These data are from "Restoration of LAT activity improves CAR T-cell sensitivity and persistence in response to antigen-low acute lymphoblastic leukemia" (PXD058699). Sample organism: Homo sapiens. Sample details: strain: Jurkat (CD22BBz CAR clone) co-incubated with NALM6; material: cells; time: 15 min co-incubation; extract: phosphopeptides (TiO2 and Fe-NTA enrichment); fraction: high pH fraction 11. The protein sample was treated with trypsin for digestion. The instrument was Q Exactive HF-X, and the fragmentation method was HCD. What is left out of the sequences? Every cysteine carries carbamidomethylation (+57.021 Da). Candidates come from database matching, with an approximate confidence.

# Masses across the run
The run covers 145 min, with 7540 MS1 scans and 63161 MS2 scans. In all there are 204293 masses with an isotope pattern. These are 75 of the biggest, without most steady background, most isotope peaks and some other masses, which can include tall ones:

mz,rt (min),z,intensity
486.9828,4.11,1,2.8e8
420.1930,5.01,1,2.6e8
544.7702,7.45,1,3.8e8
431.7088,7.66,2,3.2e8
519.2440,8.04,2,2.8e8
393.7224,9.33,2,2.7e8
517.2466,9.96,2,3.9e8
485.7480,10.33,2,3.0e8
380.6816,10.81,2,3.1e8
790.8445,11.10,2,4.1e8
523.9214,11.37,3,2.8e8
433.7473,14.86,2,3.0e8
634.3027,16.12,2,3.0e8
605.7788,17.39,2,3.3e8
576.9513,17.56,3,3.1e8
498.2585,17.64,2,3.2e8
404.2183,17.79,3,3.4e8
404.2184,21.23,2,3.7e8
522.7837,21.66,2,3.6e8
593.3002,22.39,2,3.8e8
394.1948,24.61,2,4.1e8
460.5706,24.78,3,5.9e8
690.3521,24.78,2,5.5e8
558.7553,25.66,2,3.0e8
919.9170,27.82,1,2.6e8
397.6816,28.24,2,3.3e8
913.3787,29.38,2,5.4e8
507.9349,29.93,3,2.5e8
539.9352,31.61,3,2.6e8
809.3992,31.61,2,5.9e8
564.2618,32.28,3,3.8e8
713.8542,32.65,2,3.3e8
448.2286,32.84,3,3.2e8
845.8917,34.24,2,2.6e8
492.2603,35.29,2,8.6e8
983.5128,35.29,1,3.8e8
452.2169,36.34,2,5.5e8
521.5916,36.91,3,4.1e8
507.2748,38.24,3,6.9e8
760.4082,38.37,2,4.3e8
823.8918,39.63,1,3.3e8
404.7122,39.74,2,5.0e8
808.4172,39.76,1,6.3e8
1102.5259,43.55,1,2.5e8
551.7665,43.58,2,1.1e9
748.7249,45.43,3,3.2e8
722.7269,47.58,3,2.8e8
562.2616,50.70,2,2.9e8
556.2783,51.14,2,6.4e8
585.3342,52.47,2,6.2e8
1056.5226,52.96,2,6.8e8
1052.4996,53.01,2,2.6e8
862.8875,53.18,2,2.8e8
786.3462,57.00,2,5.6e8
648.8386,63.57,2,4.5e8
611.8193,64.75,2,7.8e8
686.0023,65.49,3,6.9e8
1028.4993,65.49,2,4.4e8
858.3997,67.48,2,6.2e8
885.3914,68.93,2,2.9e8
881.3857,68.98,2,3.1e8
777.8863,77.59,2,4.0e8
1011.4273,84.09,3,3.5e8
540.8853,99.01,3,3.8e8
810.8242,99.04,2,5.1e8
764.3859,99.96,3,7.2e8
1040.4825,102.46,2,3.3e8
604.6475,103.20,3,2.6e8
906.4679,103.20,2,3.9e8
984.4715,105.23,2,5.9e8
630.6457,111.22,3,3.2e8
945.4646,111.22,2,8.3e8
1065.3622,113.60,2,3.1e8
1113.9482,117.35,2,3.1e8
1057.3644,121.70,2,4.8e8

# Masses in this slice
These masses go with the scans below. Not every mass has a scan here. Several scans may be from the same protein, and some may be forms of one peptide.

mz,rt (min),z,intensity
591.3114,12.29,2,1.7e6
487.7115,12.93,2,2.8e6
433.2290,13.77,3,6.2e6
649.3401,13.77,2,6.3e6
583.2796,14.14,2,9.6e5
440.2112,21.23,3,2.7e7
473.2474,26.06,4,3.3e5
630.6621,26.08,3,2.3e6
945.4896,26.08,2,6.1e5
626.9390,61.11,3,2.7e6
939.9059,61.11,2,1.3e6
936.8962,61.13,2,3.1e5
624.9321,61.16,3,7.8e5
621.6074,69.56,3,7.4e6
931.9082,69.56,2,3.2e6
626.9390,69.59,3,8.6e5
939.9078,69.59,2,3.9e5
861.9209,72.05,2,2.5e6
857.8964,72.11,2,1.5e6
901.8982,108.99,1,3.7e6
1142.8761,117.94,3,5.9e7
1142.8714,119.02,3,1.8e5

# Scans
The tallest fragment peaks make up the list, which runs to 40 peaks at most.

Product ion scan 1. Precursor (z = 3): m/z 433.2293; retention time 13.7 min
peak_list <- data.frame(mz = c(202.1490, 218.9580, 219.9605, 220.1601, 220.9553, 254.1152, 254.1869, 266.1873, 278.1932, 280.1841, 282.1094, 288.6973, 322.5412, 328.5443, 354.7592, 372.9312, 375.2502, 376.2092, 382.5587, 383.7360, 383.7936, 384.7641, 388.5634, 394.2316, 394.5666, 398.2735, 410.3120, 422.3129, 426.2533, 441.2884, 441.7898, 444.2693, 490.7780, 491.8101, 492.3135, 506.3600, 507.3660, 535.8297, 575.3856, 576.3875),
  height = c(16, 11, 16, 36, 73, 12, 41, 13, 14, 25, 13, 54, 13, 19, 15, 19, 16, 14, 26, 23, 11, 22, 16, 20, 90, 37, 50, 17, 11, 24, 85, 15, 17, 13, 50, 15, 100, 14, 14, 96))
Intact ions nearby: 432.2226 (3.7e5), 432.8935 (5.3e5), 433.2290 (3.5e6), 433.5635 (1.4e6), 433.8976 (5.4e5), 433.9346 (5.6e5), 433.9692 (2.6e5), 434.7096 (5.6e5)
Fragment annotation:
m/z 202.15: internal SK[Label:2H(4)]-H2O
m/z 220.16: internal SK[Label:2H(4)]
m/z 254.19: y4(2+)
m/z 288.70: y5-H3PO4(2+)
m/z 354.76: y6-H3PO4(2+)
m/z 398.27: y7-H3PO4(2+)
m/z 410.31: y3
m/z 441.79: y8-H3PO4(2+)
m/z 490.78: y8(2+)
m/z 492.31: y9-H3PO4(2+)
m/z 507.37: y4
m/z 535.83: y10-H3PO4(2+)
m/z 576.39: y5-H3PO4
Sequences that fit: {"ESTSSK[Label:2H(4)]S[Phospho]PPR[Label:13C(6)]K[Label:2H(4)]": "confident"}

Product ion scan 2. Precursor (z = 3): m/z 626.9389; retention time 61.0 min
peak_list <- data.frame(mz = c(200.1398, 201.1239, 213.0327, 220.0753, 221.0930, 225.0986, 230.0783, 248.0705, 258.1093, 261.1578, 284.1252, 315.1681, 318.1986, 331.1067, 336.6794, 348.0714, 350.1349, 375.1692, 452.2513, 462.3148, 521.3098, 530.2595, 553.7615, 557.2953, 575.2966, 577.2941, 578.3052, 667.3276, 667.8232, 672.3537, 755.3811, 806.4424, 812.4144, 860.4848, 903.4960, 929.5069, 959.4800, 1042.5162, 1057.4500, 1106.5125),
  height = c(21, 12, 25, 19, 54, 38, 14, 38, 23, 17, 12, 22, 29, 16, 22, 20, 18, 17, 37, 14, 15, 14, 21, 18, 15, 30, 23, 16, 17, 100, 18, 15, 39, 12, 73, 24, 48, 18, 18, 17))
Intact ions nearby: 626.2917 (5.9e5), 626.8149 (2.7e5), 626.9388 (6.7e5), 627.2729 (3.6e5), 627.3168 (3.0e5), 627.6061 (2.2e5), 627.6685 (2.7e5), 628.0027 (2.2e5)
Fragment annotation:
m/z 201.12: internal TV
m/z 220.08: a2
m/z 248.07: b2
m/z 258.11: internal QE
m/z 315.17: internal TVN
m/z 318.20: y2
m/z 331.11: b3-H2O
m/z 336.68: y5(2+)
m/z 375.17: internal NIM[Oxidation]
m/z 553.76: y9-H3PO4(2+)
m/z 557.30: y4-H2O
m/z 575.30: y4
m/z 667.33: y11-H3PO4(2+)
m/z 667.82: y11-H3PO4(2+) M+1
m/z 672.35: y5
m/z 755.38: y6-H3PO4
m/z 812.41: y7-H3PO4
m/z 959.48: y8-H3PO4
m/z 1057.45: y8
m/z 1106.51: y9-H3PO4
Sequences that fit: {"SCTVNIM[Oxidation]FGT[Phospho]PQEHR[Label:13C(6)]": "confident"}

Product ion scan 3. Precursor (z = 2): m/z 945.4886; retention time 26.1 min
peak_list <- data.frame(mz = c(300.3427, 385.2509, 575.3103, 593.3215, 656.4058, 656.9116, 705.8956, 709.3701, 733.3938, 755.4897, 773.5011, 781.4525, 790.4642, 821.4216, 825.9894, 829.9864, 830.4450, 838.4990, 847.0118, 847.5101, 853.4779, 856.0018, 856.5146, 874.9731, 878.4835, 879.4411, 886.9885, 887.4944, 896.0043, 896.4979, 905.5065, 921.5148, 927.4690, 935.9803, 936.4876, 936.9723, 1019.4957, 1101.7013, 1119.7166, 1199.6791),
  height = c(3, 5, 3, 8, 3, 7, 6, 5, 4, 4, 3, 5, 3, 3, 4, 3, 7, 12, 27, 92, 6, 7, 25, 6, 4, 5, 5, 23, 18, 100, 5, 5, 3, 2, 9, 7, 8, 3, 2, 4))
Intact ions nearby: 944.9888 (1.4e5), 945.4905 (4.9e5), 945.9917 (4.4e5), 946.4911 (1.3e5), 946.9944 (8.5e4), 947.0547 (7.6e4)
Fragment annotation:
m/z 575.31: y6-H2O
m/z 593.32: y6
m/z 656.91: y12-H3PO4(2+)
m/z 705.90: y12(2+)
m/z 709.37: b6
m/z 773.50: b7-H3PO4
m/z 821.42: b15-H3PO4(2+)
m/z 853.48: b7-H2O
m/z 896.50: prec-H3PO4(2+)
m/z 921.51: y9-H3PO4
m/z 936.49: prec-H2O(2+)
m/z 936.97: prec-NH3(2+)
m/z 1019.50: y9
m/z 1199.68: b10-H3PO4
Sequences that fit: {"ALQS[Phospho]PK[Label:2H(4)]R[Label:13C(6)]PR[Label:13C(6)]S[Phospho]PGSNSK[Label:2H(4)]": "fairly confident"}

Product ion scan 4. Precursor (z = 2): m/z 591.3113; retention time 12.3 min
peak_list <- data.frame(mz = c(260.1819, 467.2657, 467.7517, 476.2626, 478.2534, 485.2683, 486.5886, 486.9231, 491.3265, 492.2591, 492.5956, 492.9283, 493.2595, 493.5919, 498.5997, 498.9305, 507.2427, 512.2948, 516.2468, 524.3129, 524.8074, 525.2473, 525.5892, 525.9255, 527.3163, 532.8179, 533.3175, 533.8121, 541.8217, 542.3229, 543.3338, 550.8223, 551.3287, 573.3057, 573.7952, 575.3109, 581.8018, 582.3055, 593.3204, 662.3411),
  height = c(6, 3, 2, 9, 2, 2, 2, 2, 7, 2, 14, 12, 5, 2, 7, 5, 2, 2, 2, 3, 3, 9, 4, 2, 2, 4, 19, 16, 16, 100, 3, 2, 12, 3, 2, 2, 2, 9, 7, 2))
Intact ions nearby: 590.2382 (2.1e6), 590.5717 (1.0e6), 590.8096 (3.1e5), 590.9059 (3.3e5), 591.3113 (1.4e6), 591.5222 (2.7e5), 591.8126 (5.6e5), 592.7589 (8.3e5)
Fragment annotation:
m/z 260.18: b2
m/z 478.25: y5-H2O
m/z 491.33: b4-H3PO4
m/z 507.24: b9-H2O(2+)
m/z 516.25: b9(2+)
m/z 542.32: prec-H3PO4(2+)
m/z 575.31: y6-H2O
m/z 582.31: prec-H2O(2+)
m/z 593.32: y6
m/z 662.34: y7-H3PO4
Sequences that fit: {"R[Label:13C(6)]PR[Label:13C(6)]S[Phospho]PGSNSK[Label:2H(4)]": "leaning"}

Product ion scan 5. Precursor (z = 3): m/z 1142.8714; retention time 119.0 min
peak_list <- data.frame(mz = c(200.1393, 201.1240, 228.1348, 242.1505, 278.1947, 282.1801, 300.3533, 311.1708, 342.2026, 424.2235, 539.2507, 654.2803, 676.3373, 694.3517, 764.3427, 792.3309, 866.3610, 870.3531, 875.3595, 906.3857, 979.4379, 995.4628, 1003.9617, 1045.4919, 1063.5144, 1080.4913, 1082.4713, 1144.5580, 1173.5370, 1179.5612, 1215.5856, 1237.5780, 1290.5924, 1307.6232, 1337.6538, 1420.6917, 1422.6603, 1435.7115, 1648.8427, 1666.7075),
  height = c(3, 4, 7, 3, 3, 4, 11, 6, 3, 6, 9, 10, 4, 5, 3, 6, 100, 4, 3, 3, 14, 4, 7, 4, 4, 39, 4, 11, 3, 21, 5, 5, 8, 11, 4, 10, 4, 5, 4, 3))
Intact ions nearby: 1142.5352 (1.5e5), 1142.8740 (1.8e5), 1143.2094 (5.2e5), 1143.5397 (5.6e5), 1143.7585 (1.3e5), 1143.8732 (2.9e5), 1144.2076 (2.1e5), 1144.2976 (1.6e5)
Fragment annotation:
m/z 200.14: a2
m/z 201.12: internal VT
m/z 228.13: b2
m/z 242.15: internal IQ
m/z 311.17: internal PNV
m/z 424.22: y3
m/z 539.25: y4
m/z 654.28: y5
m/z 694.35: b7-H3PO4
m/z 792.33: b7
m/z 866.36: y7
m/z 906.39: b8
m/z 979.44: y8
m/z 1080.49: y9
m/z 1179.56: y10
m/z 1290.59: y11-NH3
m/z 1307.62: y11
m/z 1420.69: y12
m/z 1666.71: b16
Sequences that fit: {"INSS[Phospho]PNVNTTASGVEDLNIIQVTIPDDDNER[Label:13C(6)]": "leaning", "INS[Phospho]SPNVNTTASGVEDLNIIQVTIPDDDNER[Label:13C(6)]": "doubtful"}
Too few site-determining ions to place the modification firmly.

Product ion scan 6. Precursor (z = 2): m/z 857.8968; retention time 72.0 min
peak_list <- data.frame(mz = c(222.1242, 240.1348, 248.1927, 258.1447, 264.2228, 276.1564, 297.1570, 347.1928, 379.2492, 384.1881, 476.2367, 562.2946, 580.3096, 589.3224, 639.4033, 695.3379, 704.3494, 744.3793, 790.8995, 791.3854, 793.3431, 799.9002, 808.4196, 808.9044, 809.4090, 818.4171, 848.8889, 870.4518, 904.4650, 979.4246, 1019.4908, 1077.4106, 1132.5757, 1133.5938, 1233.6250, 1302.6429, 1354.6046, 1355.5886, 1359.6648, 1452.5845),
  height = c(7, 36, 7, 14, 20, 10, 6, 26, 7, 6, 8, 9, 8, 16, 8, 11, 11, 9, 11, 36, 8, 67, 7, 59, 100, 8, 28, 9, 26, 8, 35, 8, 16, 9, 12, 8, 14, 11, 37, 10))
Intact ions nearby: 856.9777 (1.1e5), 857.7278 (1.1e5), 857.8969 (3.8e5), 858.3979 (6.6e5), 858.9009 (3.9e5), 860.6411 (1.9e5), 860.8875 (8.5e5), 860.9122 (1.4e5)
Fragment annotation:
m/z 240.13: b2-H2O
m/z 258.14: b2
m/z 276.16: y2
m/z 297.16: b3-H2O
m/z 347.19: y3
m/z 384.19: b4-H3PO4
m/z 476.24: y4
m/z 589.32: y5
m/z 704.35: y6
m/z 744.38: y14-H3PO4(2+)
m/z 791.39: y7
m/z 808.90: prec-H3PO4(2+)
m/z 809.41: prec-H3PO4(2+) M+1
m/z 848.89: prec-H2O(2+)
m/z 904.47: y8
m/z 1019.49: y9
m/z 1132.58: y10
m/z 1233.63: y11
m/z 1302.64: y12-H3PO4
m/z 1359.66: y13-H3PO4
Sequences that fit: {"EKGS[Phospho]TLDLSDLEAEK": "fairly confident", "EKGST[Phospho]LDLSDLEAEK": "doubtful"}
Too few site-determining ions to place the modification firmly.

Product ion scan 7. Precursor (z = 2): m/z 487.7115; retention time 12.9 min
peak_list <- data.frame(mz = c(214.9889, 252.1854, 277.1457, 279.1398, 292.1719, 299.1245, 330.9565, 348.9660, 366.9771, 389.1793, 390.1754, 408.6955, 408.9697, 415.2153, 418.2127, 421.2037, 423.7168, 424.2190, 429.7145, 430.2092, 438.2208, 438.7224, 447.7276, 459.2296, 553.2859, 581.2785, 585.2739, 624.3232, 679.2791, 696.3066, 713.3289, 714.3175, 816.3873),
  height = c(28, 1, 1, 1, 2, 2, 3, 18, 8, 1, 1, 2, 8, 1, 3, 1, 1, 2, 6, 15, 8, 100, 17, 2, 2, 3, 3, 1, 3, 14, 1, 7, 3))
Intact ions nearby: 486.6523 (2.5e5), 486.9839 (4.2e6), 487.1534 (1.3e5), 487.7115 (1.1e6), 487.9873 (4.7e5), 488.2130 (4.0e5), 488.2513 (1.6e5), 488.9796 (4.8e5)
Fragment annotation:
m/z 279.14: y2-NH3
m/z 292.17: b2
m/z 418.21: b4-H3PO4
m/z 438.72: prec-H3PO4(2+)
m/z 459.23: y3
m/z 581.28: b5-H3PO4
m/z 585.27: y5-H3PO4
m/z 696.31: b6-H3PO4
m/z 714.32: y6-H3PO4
Sequences that fit: {"R[Label:13C(6)]EGS[Phospho]YDR[Label:13C(6)]": "confident"}

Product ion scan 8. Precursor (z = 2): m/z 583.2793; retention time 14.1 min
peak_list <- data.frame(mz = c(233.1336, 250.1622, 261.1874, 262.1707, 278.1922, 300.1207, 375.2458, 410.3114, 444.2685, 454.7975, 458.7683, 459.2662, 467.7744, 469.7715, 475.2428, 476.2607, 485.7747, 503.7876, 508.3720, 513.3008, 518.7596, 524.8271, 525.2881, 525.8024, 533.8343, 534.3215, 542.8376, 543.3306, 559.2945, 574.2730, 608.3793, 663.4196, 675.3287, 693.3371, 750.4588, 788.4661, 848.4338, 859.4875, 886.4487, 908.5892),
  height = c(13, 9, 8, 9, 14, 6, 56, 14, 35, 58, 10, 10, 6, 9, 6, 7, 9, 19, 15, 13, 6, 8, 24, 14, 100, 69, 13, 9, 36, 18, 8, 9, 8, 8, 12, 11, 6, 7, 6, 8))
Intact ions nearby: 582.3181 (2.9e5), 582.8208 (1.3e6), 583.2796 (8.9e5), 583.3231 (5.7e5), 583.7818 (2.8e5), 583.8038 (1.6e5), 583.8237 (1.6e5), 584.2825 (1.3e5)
Fragment annotation:
m/z 278.19: y2
m/z 300.12: b3-H2O
m/z 375.25: y3
m/z 444.27: y4-H3PO4
m/z 469.77: y9-H3PO4(2+)
m/z 475.24: y8(2+)
m/z 518.76: y9(2+)
m/z 574.27: prec-H2O(2+)
m/z 663.42: y6-H3PO4
m/z 693.34: b7-H3PO4
m/z 750.46: y7-H3PO4
m/z 848.43: y7
Sequences that fit: {"ESTSSK[Label:2H(4)]S[Phospho]PPR[Label:13C(6)]": "fairly confident"}

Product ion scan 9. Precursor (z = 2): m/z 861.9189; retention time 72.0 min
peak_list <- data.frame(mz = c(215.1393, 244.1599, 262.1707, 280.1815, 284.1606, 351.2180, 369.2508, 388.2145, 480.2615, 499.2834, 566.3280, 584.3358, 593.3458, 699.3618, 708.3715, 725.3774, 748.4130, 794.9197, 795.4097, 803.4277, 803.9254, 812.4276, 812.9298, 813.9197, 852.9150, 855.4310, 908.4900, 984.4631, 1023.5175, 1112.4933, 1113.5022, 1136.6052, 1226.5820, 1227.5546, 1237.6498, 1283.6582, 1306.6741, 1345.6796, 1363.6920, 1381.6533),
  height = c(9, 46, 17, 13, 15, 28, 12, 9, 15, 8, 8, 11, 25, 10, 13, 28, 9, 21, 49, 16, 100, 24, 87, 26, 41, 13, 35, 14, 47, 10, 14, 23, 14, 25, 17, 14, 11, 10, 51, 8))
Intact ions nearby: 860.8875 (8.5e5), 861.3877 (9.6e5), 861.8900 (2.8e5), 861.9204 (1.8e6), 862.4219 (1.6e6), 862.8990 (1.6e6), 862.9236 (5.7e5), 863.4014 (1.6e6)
Fragment annotation:
m/z 215.14: internal TL
m/z 244.16: b2-H2O
m/z 262.17: b2
m/z 280.18: y2
m/z 351.22: y3
m/z 388.21: b4-H3PO4
m/z 480.26: y4
m/z 593.35: y5
m/z 708.37: y6
m/z 748.41: y14-H3PO4(2+)
m/z 795.41: y7
m/z 812.93: prec-H3PO4(2+)
m/z 852.92: prec-H2O(2+)
m/z 908.49: y8
m/z 1023.52: y9
m/z 1112.49: b10-H2O
m/z 1113.50: b10-H2O M+1
m/z 1136.61: y10
m/z 1237.65: y11
m/z 1306.67: y12-H3PO4
m/z 1345.68: b13-H3PO4
m/z 1363.69: y13-H3PO4
Sequences that fit: {"EK[Label:2H(4)]GS[Phospho]TLDLSDLEAEK[Label:2H(4)]": "fairly confident"}

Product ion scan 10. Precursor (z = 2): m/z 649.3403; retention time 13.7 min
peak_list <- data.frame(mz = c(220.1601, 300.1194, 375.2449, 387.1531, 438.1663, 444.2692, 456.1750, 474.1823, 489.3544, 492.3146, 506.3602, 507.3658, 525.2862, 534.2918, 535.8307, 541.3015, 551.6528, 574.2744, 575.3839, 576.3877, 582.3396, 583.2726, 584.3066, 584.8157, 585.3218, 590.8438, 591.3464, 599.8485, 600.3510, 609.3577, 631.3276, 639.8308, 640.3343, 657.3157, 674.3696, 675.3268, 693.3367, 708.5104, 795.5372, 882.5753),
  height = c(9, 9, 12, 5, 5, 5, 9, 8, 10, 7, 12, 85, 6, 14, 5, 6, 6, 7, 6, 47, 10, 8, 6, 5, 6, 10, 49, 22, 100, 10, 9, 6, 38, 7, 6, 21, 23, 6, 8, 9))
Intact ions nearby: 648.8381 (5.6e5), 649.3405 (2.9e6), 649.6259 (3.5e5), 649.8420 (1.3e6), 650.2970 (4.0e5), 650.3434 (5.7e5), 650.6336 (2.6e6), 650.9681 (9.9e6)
Relative to scan 8, the neutral mass is about 132.12 Da heavier. Shifted by that mass, divided by the ion's charge: that scan's y3 to 507.37 (y4 here), y8(2+) to 541.30 (y9(2+) here), y9(2+) to 584.82 (y10(2+) here).
Fragment annotation:
m/z 220.16: internal SK[Label:2H(4)]
m/z 300.12: b3-H2O
m/z 387.15: b4-H2O
m/z 474.18: b5-H2O
m/z 489.35: y4-H2O
m/z 492.31: y9-H3PO4(2+)
m/z 507.37: y4
m/z 525.29: b10-H3PO4(2+)
m/z 535.83: y10-H3PO4(2+)
m/z 541.30: y9(2+)
m/z 574.27: b10(2+)
m/z 576.39: y5-H3PO4
m/z 584.82: y10(2+)
m/z 585.32: y10(2+) M+1
m/z 600.35: prec-H3PO4(2+)
m/z 640.33: prec-H2O(2+)
m/z 674.37: y5
m/z 693.34: b7-H3PO4
m/z 708.51: y6-H3PO4
m/z 795.54: y7-H3PO4
m/z 882.58: y8-H3PO4
Sequences that fit: {"ESTSSK[Label:2H(4)]S[Phospho]PPR[Label:13C(6)]K[Label:2H(4)]": "confident"}

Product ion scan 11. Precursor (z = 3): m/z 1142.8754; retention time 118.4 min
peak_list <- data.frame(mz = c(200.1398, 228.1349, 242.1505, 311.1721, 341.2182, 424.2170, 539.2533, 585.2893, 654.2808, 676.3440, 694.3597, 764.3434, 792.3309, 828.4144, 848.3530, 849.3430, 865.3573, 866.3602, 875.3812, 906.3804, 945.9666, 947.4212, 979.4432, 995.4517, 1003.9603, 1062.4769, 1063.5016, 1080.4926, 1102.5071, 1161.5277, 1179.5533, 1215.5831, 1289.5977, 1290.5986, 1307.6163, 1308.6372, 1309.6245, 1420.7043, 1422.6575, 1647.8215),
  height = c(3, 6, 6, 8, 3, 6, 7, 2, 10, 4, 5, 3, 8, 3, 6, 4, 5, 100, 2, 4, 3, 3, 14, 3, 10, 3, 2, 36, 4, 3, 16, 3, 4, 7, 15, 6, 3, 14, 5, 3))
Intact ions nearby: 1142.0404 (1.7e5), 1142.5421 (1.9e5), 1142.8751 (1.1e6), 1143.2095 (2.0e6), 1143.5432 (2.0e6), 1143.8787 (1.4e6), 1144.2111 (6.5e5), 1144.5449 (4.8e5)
Fragment annotation:
m/z 200.14: a2
m/z 228.13: b2
m/z 242.15: internal IQ
m/z 311.17: internal PNV
m/z 341.22: internal LNI
m/z 539.25: y4
m/z 654.28: y5
m/z 694.36: b7-H3PO4
m/z 792.33: b7
m/z 848.35: y7-H2O
m/z 866.36: y7
m/z 906.38: b8
m/z 979.44: y8
m/z 1062.48: y9-H2O
m/z 1080.49: y9
m/z 1179.55: y10
m/z 1289.60: y11-H2O
m/z 1290.60: y11-NH3
m/z 1307.62: y11
m/z 1309.62: y24-NH3(2+)
m/z 1420.70: y12
m/z 1647.82: y14
Sequences that fit: {"INSS[Phospho]PNVNTTASGVEDLNIIQVTIPDDDNER[Label:13C(6)]": "leaning", "INS[Phospho]SPNVNTTASGVEDLNIIQVTIPDDDNER[Label:13C(6)]": "doubtful"}
Too few site-determining ions to place the modification firmly.

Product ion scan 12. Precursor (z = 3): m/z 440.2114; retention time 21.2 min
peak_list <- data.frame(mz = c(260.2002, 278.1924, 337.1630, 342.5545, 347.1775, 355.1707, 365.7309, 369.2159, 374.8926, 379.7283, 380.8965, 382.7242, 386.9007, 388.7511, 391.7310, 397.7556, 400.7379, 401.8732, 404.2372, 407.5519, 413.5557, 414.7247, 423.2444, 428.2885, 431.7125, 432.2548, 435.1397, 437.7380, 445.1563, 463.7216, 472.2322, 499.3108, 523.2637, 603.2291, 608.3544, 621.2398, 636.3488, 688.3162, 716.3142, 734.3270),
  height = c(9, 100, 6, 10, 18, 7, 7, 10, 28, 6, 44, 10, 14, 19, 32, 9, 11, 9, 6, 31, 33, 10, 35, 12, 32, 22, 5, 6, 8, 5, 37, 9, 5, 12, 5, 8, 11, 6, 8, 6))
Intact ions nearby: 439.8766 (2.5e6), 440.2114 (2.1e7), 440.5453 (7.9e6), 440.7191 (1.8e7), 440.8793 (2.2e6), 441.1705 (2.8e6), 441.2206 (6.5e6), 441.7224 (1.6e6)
Fragment annotation:
m/z 278.19: y2
m/z 347.18: b3-H3PO4
m/z 388.75: y7-H3PO4(2+)
m/z 404.24: y4-H3PO4
m/z 407.55: prec-H3PO4(3+)
m/z 437.74: y7(2+)
m/z 445.16: b3
m/z 472.23: b8-H3PO4(2+)
Sequences that fit: {"DR[Label:13C(6)]S[Phospho]PIR[Label:13C(6)]GS[Phospho]PR[Label:13C(6)]": "tentative"}

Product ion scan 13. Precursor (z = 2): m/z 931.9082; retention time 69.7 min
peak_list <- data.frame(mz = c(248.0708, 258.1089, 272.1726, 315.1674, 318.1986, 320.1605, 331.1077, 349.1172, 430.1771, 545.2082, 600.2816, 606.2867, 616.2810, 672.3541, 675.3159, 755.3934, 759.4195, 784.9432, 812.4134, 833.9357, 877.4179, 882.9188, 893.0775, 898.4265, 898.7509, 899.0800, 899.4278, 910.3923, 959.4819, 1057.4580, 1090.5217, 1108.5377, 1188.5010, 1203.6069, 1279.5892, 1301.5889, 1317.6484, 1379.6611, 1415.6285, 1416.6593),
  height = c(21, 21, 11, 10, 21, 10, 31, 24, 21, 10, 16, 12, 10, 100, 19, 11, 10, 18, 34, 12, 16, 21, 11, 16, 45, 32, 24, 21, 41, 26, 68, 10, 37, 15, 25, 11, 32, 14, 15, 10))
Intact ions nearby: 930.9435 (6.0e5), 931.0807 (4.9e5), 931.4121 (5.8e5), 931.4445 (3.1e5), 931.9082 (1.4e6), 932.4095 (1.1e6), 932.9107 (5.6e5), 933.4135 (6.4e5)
Compared with scan 2, this peptide measures about 15.99 Da lighter. The peaks in common include that scan's b2, y2, y5 and y8.
Fragment annotation:
m/z 248.07: b2
m/z 258.11: internal QE
m/z 315.17: internal TVN
m/z 318.20: y2
m/z 331.11: b3-H2O
m/z 349.12: b3
m/z 430.18: b4-H2O
m/z 545.21: b5-NH3
m/z 672.35: y5
m/z 675.32: b6
m/z 755.39: y6-H3PO4
m/z 812.41: y7-H3PO4
m/z 882.92: prec-H3PO4(2+)
m/z 910.39: y7
m/z 959.48: y8-H3PO4
m/z 1057.46: y8
m/z 1090.52: y9-H3PO4
m/z 1188.50: y9
m/z 1203.61: y10-H3PO4
m/z 1301.59: y10
m/z 1317.65: y11-H3PO4
m/z 1415.63: y11
Sequences that fit: {"SCTVNIMFGT[Phospho]PQEHR[Label:13C(6)]": "confident"}

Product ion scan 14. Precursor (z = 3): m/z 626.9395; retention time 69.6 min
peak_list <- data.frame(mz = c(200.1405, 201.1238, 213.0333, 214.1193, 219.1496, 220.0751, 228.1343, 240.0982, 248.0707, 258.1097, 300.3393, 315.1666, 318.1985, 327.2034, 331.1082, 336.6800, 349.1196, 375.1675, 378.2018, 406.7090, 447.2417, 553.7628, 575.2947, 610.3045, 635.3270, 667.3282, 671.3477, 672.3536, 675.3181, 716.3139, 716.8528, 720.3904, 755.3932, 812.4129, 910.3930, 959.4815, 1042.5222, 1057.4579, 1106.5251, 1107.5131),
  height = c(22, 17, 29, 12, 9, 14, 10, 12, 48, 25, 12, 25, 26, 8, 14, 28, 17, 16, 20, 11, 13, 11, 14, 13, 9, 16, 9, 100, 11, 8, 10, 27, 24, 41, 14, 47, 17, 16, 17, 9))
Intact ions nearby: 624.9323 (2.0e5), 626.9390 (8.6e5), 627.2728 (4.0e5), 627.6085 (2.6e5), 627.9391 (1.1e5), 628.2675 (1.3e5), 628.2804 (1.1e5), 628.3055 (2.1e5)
The same precursor as scan 2, but 9 min later. Shared peaks include scan 2's b2, y2, y4, y5, y5(2+) and y8.
Fragment annotation:
m/z 200.14: internal NI-CO
m/z 201.12: internal TV
m/z 214.12: internal VN
m/z 220.08: a2
m/z 228.13: internal NI
m/z 240.10: internal QE-H2O
m/z 248.07: b2
m/z 258.11: internal QE
m/z 315.17: internal TVN
m/z 318.20: y2
m/z 327.20: internal VNI
m/z 331.11: b3-H2O
m/z 336.68: y5(2+)
m/z 349.12: b3
m/z 375.17: internal NIM[Oxidation]
m/z 378.20: y6-H3PO4(2+)
m/z 406.71: y7-H3PO4(2+)
m/z 447.24: y3
m/z 553.76: y9-H3PO4(2+)
m/z 575.29: y4
m/z 610.30: y10-H3PO4(2+)
m/z 667.33: y11-H3PO4(2+)
m/z 672.35: y5
m/z 675.32: b6
m/z 716.31: y11(2+)
m/z 755.39: y6-H3PO4
m/z 812.41: y7-H3PO4
m/z 910.39: y7
m/z 959.48: y8-H3PO4
m/z 1057.46: y8
m/z 1106.53: y9-H3PO4
Sequences that fit: {"SCTVNIM[Oxidation]FGT[Phospho]PQEHR[Label:13C(6)]": "confident"}

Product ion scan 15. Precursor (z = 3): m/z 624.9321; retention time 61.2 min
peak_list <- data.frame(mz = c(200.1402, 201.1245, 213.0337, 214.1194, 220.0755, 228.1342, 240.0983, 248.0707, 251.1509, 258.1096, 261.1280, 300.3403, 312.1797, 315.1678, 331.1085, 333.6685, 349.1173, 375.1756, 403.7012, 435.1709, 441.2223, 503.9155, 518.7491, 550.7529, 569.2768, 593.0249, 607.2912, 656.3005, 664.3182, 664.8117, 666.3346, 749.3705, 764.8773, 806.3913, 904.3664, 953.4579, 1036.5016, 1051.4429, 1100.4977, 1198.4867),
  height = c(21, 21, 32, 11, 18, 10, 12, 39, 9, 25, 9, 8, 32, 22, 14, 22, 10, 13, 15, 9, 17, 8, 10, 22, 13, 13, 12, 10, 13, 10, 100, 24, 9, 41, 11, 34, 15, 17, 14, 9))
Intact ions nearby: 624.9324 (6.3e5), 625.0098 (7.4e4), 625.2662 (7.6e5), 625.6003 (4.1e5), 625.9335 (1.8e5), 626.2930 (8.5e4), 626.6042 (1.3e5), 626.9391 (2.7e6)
Relative to scan 2, this peptide measures about 6.02 Da lighter. Recurring here: that scan's b2. Moved by the same mass, divided by the ion's charge: scan 2's y2 to 312.18, y4 to 569.28, y5 to 666.33, y5(2+) to 333.67, y8 to 1051.44.
Fragment annotation:
m/z 200.14: internal NI-CO
m/z 201.12: internal TV
m/z 214.12: internal VN
m/z 220.08: a2
m/z 228.13: internal NI
m/z 240.10: internal QE-H2O
m/z 248.07: b2
m/z 258.11: internal QE
m/z 261.13: internal IM[Oxidation]
m/z 312.18: y2
m/z 315.17: internal TVN
m/z 331.11: b3-H2O
m/z 333.67: y5(2+)
m/z 349.12: b3
m/z 403.70: y7-H3PO4(2+)
m/z 441.22: y3
m/z 550.75: y9-H3PO4(2+)
m/z 569.28: y4
m/z 607.29: y10-H3PO4(2+)
m/z 664.32: y11-H3PO4(2+)
m/z 666.33: y5
m/z 749.37: y6-H3PO4
m/z 806.39: y7-H3PO4
m/z 904.37: y7
m/z 953.46: y8-H3PO4
m/z 1051.44: y8
m/z 1100.50: y9-H3PO4
m/z 1198.49: y9
Sequences that fit: {"SCTVNIM[Oxidation]FGT[Phospho]PQEHR": "confident"}

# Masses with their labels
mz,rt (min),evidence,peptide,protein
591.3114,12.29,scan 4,R[Label:13C(6)]PR[Label:13C(6)]S[Phospho]PGSNSK[Label:2H(4)] (uncertain),"GTF2I, if the peptide is right"
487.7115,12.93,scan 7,R[Label:13C(6)]EGS[Phospho]YDR[Label:13C(6)],NCOA5
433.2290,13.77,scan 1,ESTSSK[Label:2H(4)]S[Phospho]PPR[Label:13C(6)]K[Label:2H(4)],GTF2I
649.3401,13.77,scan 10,ESTSSK[Label:2H(4)]S[Phospho]PPR[Label:13C(6)]K[Label:2H(4)],GTF2I
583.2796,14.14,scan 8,ESTSSK[Label:2H(4)]S[Phospho]PPR[Label:13C(6)],GTF2I
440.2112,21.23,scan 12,DR[Label:13C(6)]S[Phospho]PIR[Label:13C(6)]GS[Phospho]PR[Label:13C(6)] (uncertain),"NCOA5, if the peptide is right"
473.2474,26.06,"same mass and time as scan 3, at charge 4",ALQS[Phospho]PK[Label:2H(4)]R[Label:13C(6)]PR[Label:13C(6)]S[Phospho]PGSNSK[Label:2H(4)],GTF2I
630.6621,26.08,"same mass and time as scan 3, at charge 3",ALQS[Phospho]PK[Label:2H(4)]R[Label:13C(6)]PR[Label:13C(6)]S[Phospho]PGSNSK[Label:2H(4)],GTF2I
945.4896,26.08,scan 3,ALQS[Phospho]PK[Label:2H(4)]R[Label:13C(6)]PR[Label:13C(6)]S[Phospho]PGSNSK[Label:2H(4)],GTF2I
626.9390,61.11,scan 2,SCTVNIM[Oxidation]FGT[Phospho]PQEHR[Label:13C(6)],NCOA5
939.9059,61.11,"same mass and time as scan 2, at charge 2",SCTVNIM[Oxidation]FGT[Phospho]PQEHR[Label:13C(6)],NCOA5
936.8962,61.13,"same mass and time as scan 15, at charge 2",SCTVNIM[Oxidation]FGT[Phospho]PQEHR,NCOA5
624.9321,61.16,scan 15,SCTVNIM[Oxidation]FGT[Phospho]PQEHR,NCOA5
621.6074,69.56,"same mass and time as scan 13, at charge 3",SCTVNIMFGT[Phospho]PQEHR[Label:13C(6)],NCOA5
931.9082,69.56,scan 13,SCTVNIMFGT[Phospho]PQEHR[Label:13C(6)],NCOA5
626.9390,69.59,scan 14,SCTVNIM[Oxidation]FGT[Phospho]PQEHR[Label:13C(6)],NCOA5
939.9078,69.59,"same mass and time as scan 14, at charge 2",SCTVNIM[Oxidation]FGT[Phospho]PQEHR[Label:13C(6)],NCOA5
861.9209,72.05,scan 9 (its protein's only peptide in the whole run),EK[Label:2H(4)]GS[Phospho]TLDLSDLEAEK[Label:2H(4)],SCD (rests on one peptide)
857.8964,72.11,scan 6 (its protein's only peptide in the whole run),EKGS[Phospho]TLDLSDLEAEK (site uncertain),SCD (rests on one peptide)
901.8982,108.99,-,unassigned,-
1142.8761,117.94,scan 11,INSS[Phospho]PNVNTTASGVEDLNIIQVTIPDDDNER[Label:13C(6)] (site uncertain),GTF2I
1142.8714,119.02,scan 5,INSS[Phospho]PNVNTTASGVEDLNIIQVTIPDDDNER[Label:13C(6)] (site uncertain),GTF2I

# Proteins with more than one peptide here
- Scans 1, 3, 5, 8, 10 and 11: 4 peptides of General transcription factor II-I (GTF2I, P78347). These scans cover residues 665-680 and 817-858 of its 998 residues. Scan 4 may belong here too.
- Scans 2, 7, 13, 14 and 15: 2 peptides of Nuclear receptor coactivator 5 (NCOA5, Q9HCD5). These scans cover residues 123-129 and 265-279 of its 579 residues. Scan 12 may belong here too.